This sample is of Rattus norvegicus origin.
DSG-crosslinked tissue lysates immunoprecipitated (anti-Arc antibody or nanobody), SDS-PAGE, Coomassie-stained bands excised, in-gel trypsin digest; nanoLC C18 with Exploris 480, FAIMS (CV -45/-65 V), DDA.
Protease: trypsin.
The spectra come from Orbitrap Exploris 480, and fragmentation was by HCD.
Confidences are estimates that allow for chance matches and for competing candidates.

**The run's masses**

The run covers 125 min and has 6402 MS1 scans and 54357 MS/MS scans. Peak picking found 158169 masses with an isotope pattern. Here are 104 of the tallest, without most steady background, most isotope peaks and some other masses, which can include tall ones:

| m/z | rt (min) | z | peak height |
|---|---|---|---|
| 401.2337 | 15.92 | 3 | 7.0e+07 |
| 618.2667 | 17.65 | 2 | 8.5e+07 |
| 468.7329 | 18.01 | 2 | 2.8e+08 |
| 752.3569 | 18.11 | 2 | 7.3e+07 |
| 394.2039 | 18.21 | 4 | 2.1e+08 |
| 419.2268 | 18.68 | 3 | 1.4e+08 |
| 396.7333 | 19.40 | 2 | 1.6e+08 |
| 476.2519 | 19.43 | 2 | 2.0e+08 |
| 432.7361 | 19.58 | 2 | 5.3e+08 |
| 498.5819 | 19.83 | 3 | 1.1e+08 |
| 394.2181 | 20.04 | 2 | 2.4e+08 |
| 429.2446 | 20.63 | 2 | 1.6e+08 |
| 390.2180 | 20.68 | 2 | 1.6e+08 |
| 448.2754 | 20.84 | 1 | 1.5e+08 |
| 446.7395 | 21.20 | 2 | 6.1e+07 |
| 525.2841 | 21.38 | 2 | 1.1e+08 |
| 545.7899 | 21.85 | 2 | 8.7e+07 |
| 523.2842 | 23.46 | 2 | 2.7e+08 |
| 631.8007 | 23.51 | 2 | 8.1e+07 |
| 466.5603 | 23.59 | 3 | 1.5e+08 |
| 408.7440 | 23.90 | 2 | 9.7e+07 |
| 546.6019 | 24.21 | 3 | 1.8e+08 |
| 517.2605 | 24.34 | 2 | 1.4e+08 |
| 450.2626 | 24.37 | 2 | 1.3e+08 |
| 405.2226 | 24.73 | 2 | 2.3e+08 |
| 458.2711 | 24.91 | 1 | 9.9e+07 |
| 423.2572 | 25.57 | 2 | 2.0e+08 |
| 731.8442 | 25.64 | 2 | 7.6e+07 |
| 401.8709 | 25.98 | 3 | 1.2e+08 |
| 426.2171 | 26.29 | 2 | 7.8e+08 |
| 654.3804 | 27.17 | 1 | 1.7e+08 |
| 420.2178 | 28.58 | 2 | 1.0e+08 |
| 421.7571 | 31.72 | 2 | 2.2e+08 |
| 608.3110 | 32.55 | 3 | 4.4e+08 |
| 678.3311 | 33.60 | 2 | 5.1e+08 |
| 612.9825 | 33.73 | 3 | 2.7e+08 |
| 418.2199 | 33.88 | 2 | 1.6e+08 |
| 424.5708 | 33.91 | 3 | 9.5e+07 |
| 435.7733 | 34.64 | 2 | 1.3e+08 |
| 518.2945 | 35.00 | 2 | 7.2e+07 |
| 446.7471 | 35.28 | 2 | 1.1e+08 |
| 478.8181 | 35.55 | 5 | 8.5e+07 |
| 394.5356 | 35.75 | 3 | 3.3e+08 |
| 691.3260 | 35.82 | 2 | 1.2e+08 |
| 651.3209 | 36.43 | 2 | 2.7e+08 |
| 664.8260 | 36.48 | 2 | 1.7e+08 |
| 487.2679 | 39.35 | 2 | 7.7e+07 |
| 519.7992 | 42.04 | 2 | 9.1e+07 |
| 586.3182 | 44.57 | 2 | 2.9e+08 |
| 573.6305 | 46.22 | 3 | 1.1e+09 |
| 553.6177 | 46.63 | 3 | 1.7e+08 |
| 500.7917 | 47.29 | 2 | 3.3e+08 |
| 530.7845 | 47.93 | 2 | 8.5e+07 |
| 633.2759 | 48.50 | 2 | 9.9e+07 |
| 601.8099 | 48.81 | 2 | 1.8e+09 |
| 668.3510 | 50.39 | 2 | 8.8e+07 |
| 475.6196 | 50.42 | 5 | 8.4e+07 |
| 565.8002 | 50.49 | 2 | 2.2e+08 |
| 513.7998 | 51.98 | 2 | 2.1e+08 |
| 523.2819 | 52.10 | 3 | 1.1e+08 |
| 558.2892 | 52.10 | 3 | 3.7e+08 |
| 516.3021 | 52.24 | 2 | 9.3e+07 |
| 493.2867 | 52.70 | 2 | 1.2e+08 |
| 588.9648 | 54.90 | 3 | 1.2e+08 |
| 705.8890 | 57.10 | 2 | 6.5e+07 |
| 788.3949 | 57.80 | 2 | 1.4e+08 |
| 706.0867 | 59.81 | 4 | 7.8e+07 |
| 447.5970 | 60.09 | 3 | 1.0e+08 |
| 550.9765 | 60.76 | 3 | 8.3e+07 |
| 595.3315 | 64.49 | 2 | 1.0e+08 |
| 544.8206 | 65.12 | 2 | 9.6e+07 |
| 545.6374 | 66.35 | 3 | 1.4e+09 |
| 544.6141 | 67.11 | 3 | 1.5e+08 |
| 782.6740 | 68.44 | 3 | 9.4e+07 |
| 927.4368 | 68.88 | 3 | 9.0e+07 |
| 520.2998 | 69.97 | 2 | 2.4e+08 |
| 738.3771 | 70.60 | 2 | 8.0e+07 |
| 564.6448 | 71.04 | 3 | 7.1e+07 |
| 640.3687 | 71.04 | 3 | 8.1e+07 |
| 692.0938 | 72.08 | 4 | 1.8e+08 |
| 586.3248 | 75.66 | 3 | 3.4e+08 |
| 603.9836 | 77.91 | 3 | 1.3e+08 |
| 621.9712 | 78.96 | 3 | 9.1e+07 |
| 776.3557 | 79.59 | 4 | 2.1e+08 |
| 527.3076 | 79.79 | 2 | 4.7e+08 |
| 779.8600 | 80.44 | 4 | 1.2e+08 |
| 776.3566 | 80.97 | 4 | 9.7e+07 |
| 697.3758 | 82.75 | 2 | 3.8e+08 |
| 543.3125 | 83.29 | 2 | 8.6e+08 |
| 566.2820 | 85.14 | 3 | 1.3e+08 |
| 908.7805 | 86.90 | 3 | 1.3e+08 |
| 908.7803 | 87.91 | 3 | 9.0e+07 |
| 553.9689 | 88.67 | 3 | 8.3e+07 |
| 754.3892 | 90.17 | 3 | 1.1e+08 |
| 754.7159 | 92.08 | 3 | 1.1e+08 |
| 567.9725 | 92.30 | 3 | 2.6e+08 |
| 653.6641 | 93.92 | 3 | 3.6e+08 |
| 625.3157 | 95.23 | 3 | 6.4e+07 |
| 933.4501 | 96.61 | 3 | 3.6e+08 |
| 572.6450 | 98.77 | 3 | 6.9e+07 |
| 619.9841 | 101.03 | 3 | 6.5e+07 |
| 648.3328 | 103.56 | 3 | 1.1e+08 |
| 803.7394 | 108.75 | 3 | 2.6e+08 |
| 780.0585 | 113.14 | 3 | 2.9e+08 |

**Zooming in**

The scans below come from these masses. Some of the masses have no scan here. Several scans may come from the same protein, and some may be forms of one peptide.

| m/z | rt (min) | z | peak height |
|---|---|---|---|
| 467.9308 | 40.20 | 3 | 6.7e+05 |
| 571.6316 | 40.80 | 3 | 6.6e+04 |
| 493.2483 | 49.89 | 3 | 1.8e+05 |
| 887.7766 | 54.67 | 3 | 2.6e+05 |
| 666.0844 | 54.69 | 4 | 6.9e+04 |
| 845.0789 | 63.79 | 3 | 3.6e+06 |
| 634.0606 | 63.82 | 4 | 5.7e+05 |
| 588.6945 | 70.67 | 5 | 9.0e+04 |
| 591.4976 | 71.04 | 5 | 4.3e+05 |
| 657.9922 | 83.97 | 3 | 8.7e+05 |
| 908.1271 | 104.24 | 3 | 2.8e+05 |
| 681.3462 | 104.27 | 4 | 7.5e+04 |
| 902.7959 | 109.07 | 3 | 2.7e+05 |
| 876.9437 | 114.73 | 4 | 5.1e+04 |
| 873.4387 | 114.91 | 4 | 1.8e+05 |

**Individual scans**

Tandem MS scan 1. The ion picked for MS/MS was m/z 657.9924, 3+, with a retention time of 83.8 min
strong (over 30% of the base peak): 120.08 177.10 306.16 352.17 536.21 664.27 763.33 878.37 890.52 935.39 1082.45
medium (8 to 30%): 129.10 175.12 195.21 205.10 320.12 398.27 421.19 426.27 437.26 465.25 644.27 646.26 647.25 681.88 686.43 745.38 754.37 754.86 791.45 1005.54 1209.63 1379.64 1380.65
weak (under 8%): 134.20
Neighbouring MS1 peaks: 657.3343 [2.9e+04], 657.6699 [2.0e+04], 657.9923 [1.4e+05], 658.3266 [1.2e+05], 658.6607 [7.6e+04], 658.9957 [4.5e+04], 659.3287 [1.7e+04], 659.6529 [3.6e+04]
Putative peptide: GFFIKPTVFGN(+0.98)VQDDMR
Certainty: 0.99
From: Aldehyde dehydrogenase X, mitochondrial (Aldh1b1, Q66HF8)
Peak annotations:
y5	664.27
imm. F	120.08
y8	935.39
y2	306.16
b3	352.17
y4	536.21
y9	1082.45
y6	763.33
y7	878.37
b8	890.52
a2	177.10
y12	1379.64
internal FGN(+0.98)	320.12
y5-17	647.25
b7	791.45
y3	421.19
y13(2+)	754.37
b11	1209.63
b2	205.10
internal KPTV	426.27
a4	437.26
y1	175.12
b4	465.25
y5-18	646.26

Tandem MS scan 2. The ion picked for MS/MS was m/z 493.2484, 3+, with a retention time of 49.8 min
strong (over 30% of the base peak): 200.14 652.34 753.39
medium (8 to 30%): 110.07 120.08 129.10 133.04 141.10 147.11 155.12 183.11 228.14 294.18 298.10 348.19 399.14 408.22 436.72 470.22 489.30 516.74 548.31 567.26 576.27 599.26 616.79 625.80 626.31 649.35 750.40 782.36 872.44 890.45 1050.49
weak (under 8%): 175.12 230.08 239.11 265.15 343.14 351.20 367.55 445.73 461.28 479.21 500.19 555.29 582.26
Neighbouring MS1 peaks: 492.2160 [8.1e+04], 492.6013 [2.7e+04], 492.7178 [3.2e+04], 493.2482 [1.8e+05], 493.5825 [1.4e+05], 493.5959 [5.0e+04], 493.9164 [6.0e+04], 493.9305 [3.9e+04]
Putative peptide: NIVTC(+57.02)HTPFGGFK
Certainty: 0.99
From: Aldehyde dehydrogenase X, mitochondrial (Aldh1b1, Q66HF8)
Peak annotations:
y6	652.34
a2	200.14
y7	753.39
y8	890.45
y10(2+)	576.27
imm. F	120.08
y11(2+) M+1	626.31
y11(2+)	625.80
y11-18(2+)	616.79
y8-18	872.44
y4	408.22
y9	1050.49
y9-18(2+)	516.74
b2	228.14
y10-18(2+)	567.26
internal TC(+57.02)H	399.14
y1	147.11
y8-18(2+)	436.72
y1-18	129.10
imm. H	110.07
internal C(+57.02)H	298.10
imm. C(cam)	133.04
y2	294.18
internal TC(+57.02)HT	500.19
y8(2+)	445.73
y5	555.29
y3	351.20
internal HT	239.11

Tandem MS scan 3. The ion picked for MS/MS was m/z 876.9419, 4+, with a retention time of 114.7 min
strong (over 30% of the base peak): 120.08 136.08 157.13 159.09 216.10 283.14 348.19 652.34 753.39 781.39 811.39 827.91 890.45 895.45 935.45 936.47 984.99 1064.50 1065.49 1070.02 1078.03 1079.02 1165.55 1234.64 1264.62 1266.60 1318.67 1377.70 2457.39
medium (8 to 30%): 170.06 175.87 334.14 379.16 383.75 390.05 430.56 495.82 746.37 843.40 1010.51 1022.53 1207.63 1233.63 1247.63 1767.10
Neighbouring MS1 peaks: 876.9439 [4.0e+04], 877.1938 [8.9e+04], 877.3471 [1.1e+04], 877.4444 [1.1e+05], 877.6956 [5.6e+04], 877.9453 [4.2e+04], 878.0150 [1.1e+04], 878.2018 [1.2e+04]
Compared with scan 2, the neutral mass is about 2027.02 Da heavier. Recurring here: scan 2's y6, y7 and y8.
Putative peptide: ALYFSQALQAGTVWVNTYNIVTC(+71.04)HTPFGGFK
Certainty: 0.90
From: Aldehyde dehydrogenase X, mitochondrial (Aldh1b1, Q66HF8)
Peak annotations:
y6	652.34
y11	1264.62
y10	1165.55
imm. Y	136.08
imm. W	159.09
y18(2+)	1078.03
a2	157.13
y16(2+)	935.45
y17(2+)	984.99
b3	348.19
b7	781.39
y8	890.45
y14(2+)	827.91
y7	753.39
b12-18 M+1	1234.64
internal SQ	216.10
y9	1064.50
imm. F	120.08
y12	1377.70
internal NTY	379.16
b12-18	1233.63
y13(2+)	746.37
b9	1022.53

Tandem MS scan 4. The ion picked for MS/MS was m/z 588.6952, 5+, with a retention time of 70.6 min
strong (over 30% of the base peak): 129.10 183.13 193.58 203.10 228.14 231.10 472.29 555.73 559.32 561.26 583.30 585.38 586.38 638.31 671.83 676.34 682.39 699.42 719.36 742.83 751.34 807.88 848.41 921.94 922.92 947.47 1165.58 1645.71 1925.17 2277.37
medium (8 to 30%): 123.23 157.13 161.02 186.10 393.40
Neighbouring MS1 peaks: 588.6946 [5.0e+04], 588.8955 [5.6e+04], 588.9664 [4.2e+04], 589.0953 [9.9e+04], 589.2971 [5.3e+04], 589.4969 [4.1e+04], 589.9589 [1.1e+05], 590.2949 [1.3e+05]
Putative peptide: KFPVLNPATEEVIC(+57.02)HVEEGDKADVDK
Certainty: 0.45
Other possibilities: KFPVINPATEEVIC(+57.02)HVEEGDKADVDK 0.15; none of these 0.40
From: Aldehyde dehydrogenase 1A1 (Aldh1a1, P51647) (or a close relative), if the peptide is right
Peak annotations for the leading candidate:
b6	699.42
y16(2+)	921.94
b4	472.29
y15-18(2+)	848.41
y14(2+)	807.88
y13(2+)	751.34
b5	585.38
b4-17(2+)	228.14
y13-17(2+)	742.83
y1-18	129.10

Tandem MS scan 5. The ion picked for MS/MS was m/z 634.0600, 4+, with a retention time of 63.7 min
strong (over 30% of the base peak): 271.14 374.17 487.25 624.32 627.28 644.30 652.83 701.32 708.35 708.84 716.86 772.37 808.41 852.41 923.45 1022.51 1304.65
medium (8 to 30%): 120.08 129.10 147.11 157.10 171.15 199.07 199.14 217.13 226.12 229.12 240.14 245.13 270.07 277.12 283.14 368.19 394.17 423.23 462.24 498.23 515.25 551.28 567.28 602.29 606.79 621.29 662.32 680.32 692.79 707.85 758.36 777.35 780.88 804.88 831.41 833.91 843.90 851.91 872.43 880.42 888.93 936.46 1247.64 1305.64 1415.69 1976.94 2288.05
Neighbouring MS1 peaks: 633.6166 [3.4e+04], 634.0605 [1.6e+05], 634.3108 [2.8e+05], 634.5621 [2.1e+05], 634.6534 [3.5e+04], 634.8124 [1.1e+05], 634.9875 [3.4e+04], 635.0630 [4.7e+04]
Putative peptide: VGNPFELDTQQGPQVDKEQFEK
Certainty: 0.99
From: Aldehyde dehydrogenase X, mitochondrial (Aldh1b1, Q66HF8)
Peak annotations:
y12-17(2+)	708.35
y11(2+)	652.83
y7	923.45
b6	644.30
y13-17(2+)	772.37
y6	808.41
y8	1022.51
y10(2+)	624.32
internal PFEL	487.25
y12(2+)	716.86
y11	1304.65
b3	271.14
internal PFE	374.17
b6-17	627.28
y5	680.32
internal PFELD	602.29
internal PF-28	217.13
y14(2+)	831.41
y12-18(2+)	707.85
b8	872.43
b5-17	498.23
y15(2+)	888.93
a2	129.10
b5	515.25
y1	147.11
y10	1247.64
y4	551.28
y13(2+)	780.88
y16-18(2+)	936.46
internal FE	277.12
y15-17(2+)	880.42
internal QGP	283.14
internal LD	229.12
y12-17	1415.69
y9-17(2+)	567.28
y5-18	662.32
internal PQ	226.12
imm. F	120.08
b4	368.19
internal PF	245.13
b2	157.10
y3	423.23

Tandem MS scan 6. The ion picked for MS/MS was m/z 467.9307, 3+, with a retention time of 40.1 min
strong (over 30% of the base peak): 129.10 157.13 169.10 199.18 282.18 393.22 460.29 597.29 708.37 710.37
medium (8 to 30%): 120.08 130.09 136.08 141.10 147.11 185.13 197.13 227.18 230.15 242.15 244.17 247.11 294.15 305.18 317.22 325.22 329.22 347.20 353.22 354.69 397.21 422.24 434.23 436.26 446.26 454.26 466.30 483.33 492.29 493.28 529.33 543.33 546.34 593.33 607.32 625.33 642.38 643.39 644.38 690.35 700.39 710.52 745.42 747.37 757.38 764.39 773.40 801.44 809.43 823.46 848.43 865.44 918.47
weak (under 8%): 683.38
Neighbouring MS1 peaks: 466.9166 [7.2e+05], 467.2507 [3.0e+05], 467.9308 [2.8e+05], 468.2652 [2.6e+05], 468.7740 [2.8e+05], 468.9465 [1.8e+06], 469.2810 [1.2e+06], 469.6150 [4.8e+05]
Putative peptide: LAPALATGNTVVM(+15.99)K
Certainty: 0.99
From: Aldehyde dehydrogenase X, mitochondrial (Aldh1b1, Q66HF8)
Peak annotations:
y3	393.22
y1-18	129.10
a2	157.13
b3	282.18
y2	294.15
y4	492.29
b4	353.22
b2	185.13
y3-64	329.22
y5	593.33
y7	764.39
y1	147.11
y2-64	230.15
y6-17	690.35
a4	325.22
y8	865.44
y7-17	747.37
y8-64	801.44
y5-64	529.33
y7-64	700.39
internal PALAT	454.26
y8-17	848.43
y9-18	918.47
b5	466.30
y1-17	130.09

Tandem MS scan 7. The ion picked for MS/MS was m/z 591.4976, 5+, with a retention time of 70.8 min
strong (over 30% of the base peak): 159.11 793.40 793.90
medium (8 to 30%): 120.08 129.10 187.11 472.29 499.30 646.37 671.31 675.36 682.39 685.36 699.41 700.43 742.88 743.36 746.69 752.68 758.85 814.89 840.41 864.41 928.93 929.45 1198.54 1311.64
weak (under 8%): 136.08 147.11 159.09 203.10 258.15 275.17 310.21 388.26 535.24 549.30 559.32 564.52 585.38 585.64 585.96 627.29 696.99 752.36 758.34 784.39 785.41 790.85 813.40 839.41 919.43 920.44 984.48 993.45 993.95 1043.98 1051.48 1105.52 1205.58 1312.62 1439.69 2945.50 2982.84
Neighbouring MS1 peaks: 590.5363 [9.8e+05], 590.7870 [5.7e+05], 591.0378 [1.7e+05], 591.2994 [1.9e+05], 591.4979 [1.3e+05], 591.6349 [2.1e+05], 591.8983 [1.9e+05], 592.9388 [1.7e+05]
Putative peptide: KFPVLNPATEEVIC(+71.04)HVEEGDKADVDK
Certainty: 0.85
Other possibilities: none of these 0.15
From: Aldehyde dehydrogenase 1A1 (Aldh1a1, P51647) (or a close relative)
Peak annotations:
b6	699.41
imm. F	120.08
b6-17	682.39
b4	472.29
y14(2+)	814.89
y12(2+)	671.31
y1-18	129.10
y6	675.36
y15(2+)	864.41
y16(2+)	928.93
y17(2+) M+1	993.95
y13(2+)	758.34
b5	585.38
b10(2+)	549.30
y18(2+)	1043.98
y20(3+)	752.36
y1	147.11
y16-17(2+)	920.44
y17(2+)	993.45
y10	1105.52
internal PVL	310.21

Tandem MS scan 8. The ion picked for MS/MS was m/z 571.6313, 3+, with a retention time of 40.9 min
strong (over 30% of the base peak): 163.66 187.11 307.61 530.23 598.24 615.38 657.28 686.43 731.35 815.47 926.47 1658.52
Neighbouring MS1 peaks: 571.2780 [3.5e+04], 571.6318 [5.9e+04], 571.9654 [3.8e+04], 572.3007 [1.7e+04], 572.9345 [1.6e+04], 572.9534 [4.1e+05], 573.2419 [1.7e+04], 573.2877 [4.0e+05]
Putative peptide: SKNPDDLQEANQLIK
Certainty: 0.90
From: ADP-ribosylation factor-binding protein GGA3 (Gga3, A0A0G2JV04)
Peak annotations:
b6	657.28
y7	815.47
y6	686.43
y5	615.38

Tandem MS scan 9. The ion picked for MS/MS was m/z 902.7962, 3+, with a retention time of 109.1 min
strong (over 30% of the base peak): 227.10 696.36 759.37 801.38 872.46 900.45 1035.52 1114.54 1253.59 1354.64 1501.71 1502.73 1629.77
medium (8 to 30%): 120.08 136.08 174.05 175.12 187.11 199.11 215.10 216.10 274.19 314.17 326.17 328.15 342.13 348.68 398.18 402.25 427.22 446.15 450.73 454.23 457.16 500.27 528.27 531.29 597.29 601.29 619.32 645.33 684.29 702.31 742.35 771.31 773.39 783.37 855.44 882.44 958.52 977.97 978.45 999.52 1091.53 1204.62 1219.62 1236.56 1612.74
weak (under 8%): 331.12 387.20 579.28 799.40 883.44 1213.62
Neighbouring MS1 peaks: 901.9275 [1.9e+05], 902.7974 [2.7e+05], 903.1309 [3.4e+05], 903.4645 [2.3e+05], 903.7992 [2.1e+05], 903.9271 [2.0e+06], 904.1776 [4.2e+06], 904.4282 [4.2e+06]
Putative peptide: HEPVGVC(+71.04)GQIIPWNFPLVMQGWK
Certainty: 0.40
Other possibilities: none of these 0.60
From: Aldehyde dehydrogenase X, mitochondrial (Aldh1b1, Q66HF8), if the peptide is right
Peak annotations:
b9	978.45
y8	958.52
imm. F	120.08
b6	619.32
b11	1204.62
b10	1091.53
y10	1219.62

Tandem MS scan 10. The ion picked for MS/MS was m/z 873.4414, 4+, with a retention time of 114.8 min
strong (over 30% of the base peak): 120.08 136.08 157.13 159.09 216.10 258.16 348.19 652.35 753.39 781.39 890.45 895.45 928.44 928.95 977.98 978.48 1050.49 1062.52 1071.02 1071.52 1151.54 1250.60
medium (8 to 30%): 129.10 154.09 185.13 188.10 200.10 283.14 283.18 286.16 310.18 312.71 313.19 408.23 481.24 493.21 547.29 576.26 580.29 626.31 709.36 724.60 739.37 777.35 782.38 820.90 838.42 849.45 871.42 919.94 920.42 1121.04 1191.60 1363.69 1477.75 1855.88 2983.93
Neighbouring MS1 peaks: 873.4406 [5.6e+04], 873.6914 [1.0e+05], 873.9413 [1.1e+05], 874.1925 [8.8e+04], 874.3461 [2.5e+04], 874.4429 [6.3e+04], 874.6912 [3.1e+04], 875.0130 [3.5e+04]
Relative to scan 3, this peptide measures about 14.00 Da lighter. Recurring here: scan 3's b3, b7, y6, y7 and y8. Shifted by that mass, divided by the ion's charge: that scan's y9 to 1050.49, y10 to 1151.54, y11 to 1250.60, y12 to 1363.69, y13(2+) to 739.37.
Putative peptide: ALYFSQALQAGTVWVNTYNIVTC(+57.02)HTPFGGFK
Certainty: 0.99
From: Aldehyde dehydrogenase X, mitochondrial (Aldh1b1, Q66HF8)
Peak annotations:
imm. Y	136.08
y18(2+) M+1	1071.52
y16(2+) M+1	928.95
y6	652.35
y10	1151.54
y11	1250.60
imm. W	159.09
y16(2+)	928.44
y17(2+) M+1	978.48
y18(2+)	1071.02
a2	157.13
y7	753.39
b3	348.19
b7	781.39
y9	1050.49
y17(2+)	977.98
internal VW-28	258.16
y18-17(2+)	1062.52
imm. F	120.08
internal SQ	216.10
y8	890.45
internal VW	286.16
y4	408.23
y13	1477.75
y14(2+)	820.90
b2	185.13
y16	1855.88
y13(2+)	739.37
y16-17(2+)	919.94
y15(2+)	871.42
y10(2+)	576.26
y12	1363.69
internal NTYN	493.21
y1-18	129.10
internal QAL	313.19
internal SQ-28	188.10
internal QA	200.10

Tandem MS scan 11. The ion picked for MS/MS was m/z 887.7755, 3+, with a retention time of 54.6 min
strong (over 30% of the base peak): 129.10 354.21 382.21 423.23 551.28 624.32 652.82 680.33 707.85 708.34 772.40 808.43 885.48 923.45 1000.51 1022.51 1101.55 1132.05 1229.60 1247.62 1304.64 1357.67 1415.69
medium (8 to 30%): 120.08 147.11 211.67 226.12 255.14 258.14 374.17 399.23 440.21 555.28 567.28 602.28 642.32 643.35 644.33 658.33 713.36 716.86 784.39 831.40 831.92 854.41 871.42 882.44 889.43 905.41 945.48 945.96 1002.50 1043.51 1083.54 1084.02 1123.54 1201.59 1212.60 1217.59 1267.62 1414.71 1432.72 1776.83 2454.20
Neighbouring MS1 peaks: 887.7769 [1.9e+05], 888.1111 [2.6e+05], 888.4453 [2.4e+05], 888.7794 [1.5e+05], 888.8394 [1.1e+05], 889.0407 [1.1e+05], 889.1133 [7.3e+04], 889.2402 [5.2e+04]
Relative to scan 5, this peptide measures about 128.09 Da heavier. The peaks in common include that scan's y7, y8, y10, y10(2+), y11, y11(2+), y12(2+) and y14(2+). Moved by the same mass: that scan's b3 to 399.23 (b4 here), b5 to 643.35 (b6 here), b6 to 772.40 (b7 here), b8 to 1000.51 (b9 here).
Putative peptide: KVGNPFELDTQQGPQVDKEQFEK
Certainty: 0.99
From: Aldehyde dehydrogenase X, mitochondrial (Aldh1b1, Q66HF8)
Peak annotations:
y11	1304.64
b7	772.40
y1-18	129.10
y7	923.45
y10	1247.62
y19(2+)	1132.05
y11(2+)	652.82
y10(2+)	624.32
b9	1000.51
b4-17	382.21
y4	551.28
y12-17	1415.69
b11	1229.60
y3	423.23
b10	1101.55
y8	1022.51
b8	885.48
b13(2+)	707.85
y6	808.43
y5	680.33
y12-17(2+)	708.34
b12	1357.67
y21(2+)	1217.59
b13	1414.71
b4	399.23
y19-17(2+)	1123.54
b10-18	1083.54
y14(2+)	831.40
b6	643.35
internal PQ	226.12
internal PFELD	602.28
y1	147.11
b11-17	1212.60
y12	1432.72
y12(2+)	716.86
y2-18	258.14
internal PQVD	440.21
y15	1776.83
y9-17(2+)	567.28
imm. F	120.08
y16(2+)	945.48

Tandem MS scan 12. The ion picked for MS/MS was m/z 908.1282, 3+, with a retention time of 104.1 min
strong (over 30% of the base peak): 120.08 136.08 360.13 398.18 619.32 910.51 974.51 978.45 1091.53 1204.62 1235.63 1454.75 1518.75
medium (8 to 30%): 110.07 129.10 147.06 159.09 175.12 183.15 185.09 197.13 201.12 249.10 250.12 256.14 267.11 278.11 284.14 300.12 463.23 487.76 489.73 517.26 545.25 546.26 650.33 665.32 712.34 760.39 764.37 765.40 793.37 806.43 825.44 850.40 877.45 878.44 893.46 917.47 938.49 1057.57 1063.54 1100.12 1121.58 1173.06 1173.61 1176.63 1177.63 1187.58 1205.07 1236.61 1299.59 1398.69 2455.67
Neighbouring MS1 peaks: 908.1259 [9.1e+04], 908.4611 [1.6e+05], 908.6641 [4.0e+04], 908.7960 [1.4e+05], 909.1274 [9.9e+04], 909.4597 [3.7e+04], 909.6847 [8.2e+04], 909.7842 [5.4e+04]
Putative peptide: HEPVGVC(+71.04)GQIIPWNFPLVM(+15.99)QGWK
Certainty: 0.85
Other possibilities: HEPVGVC(+71.04)GQIIPWNFPLVMQGW(+15.99)K 0.05
From: Aldehyde dehydrogenase X, mitochondrial (Aldh1b1, Q66HF8)
Peak annotations for the leading candidate:
b9	978.45
b10	1091.53
b11	1204.62
y8	974.51
b6	619.32
internal PWN	398.18
y12	1518.75
y8-64	910.51
y10	1235.63
internal C(+71.04)GQ	360.13
imm. F	120.08
internal PW	284.14
y9	1121.58
internal PWNF	545.25
b2	267.11
b10(2+)	546.26
internal PW-28	256.14
y5	665.32
internal PV	197.13
a11 M+1	1177.63
b7	793.37
b4	463.23
y8(2+)	487.76
imm. H	110.07
y6	764.37
b8	850.40
imm. W	159.09
b9(2+)	489.73
a10	1063.54
a11	1176.63
b11-17	1187.58
y7	877.45
b2-18	249.10
y1-18	129.10

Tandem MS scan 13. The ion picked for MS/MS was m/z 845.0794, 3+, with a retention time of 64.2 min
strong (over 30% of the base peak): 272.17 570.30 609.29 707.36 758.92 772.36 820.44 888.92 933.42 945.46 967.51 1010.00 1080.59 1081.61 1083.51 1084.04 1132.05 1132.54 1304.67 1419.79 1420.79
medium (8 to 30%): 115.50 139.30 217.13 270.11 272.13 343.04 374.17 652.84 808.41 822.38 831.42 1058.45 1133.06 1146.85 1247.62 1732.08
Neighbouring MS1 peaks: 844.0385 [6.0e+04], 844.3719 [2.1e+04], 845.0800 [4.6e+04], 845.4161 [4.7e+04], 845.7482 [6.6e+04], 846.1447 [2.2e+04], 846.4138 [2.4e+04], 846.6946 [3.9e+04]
Same neutral mass as scan 5, at another charge and at about the same time. The peaks in common include that scan's y6, y10, y11, y11(2+), y14(2+) and y15(2+).
Putative peptide: VGNPFELDTQQGPQVDKEQFEK
Certainty: 0.90
From: Aldehyde dehydrogenase X, mitochondrial (Aldh1b1, Q66HF8)
Peak annotations:
y16(2+)	945.46
y9-18	1132.54
y17(2+)	1010.00
y11	1304.67
y13-17(2+)	772.36
y19(2+)	1132.05
y18(2+)	1083.51
y15(2+)	888.92
internal PFE	374.17
y6	808.41
y11(2+)	652.84
y10	1247.62
y14(2+)	831.42

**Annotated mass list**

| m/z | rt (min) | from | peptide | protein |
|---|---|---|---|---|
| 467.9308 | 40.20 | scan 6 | LAPALATGNTVVM(+15.99)K | Aldh1b1 |
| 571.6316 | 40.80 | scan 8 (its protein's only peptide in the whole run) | SKNPDDLQEANQLIK | Gga3 (rests on one peptide) |
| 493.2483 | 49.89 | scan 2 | NIVTC(+57.02)HTPFGGFK | Aldh1b1 |
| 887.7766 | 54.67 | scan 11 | KVGNPFELDTQQGPQVDKEQFEK | Aldh1b1 |
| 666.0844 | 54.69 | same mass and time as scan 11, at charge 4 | KVGNPFELDTQQGPQVDKEQFEK | Aldh1b1 |
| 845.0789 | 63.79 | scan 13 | VGNPFELDTQQGPQVDKEQFEK | Aldh1b1 |
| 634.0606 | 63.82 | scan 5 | VGNPFELDTQQGPQVDKEQFEK | Aldh1b1 |
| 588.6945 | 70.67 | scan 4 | KFPVLNPATEEVIC(+57.02)HVEEGDKADVDK (only a guess) | Aldh1a1 (or a close relative), if the peptide is right |
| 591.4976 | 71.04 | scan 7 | KFPVLNPATEEVIC(+71.04)HVEEGDKADVDK | Aldh1a1 (or a close relative) |
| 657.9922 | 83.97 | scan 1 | GFFIKPTVFGN(+0.98)VQDDMR | Aldh1b1 |
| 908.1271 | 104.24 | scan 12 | HEPVGVC(+71.04)GQIIPWNFPLVM(+15.99)QGWK (site uncertain) | Aldh1b1 |
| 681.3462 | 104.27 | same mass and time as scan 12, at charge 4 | HEPVGVC(+71.04)GQIIPWNFPLVM(+15.99)QGWK (site uncertain) | Aldh1b1 |
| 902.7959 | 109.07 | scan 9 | HEPVGVC(+71.04)GQIIPWNFPLVMQGWK (only a guess) | Aldh1b1, if the peptide is right |
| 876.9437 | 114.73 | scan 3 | ALYFSQALQAGTVWVNTYNIVTC(+71.04)HTPFGGFK | Aldh1b1 |
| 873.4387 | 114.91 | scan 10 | ALYFSQALQAGTVWVNTYNIVTC(+57.02)HTPFGGFK | Aldh1b1 |

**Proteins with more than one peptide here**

- Scans 1, 2, 3, 5, 6, 10, 11, 12 and 13: 7 peptides of Aldehyde dehydrogenase X, mitochondrial (Aldh1b1, Q66HF8). These scans cover residues 175-211, 349-371, 397-413 and 458-488 of its 519 residues. Scan 9 may belong here too.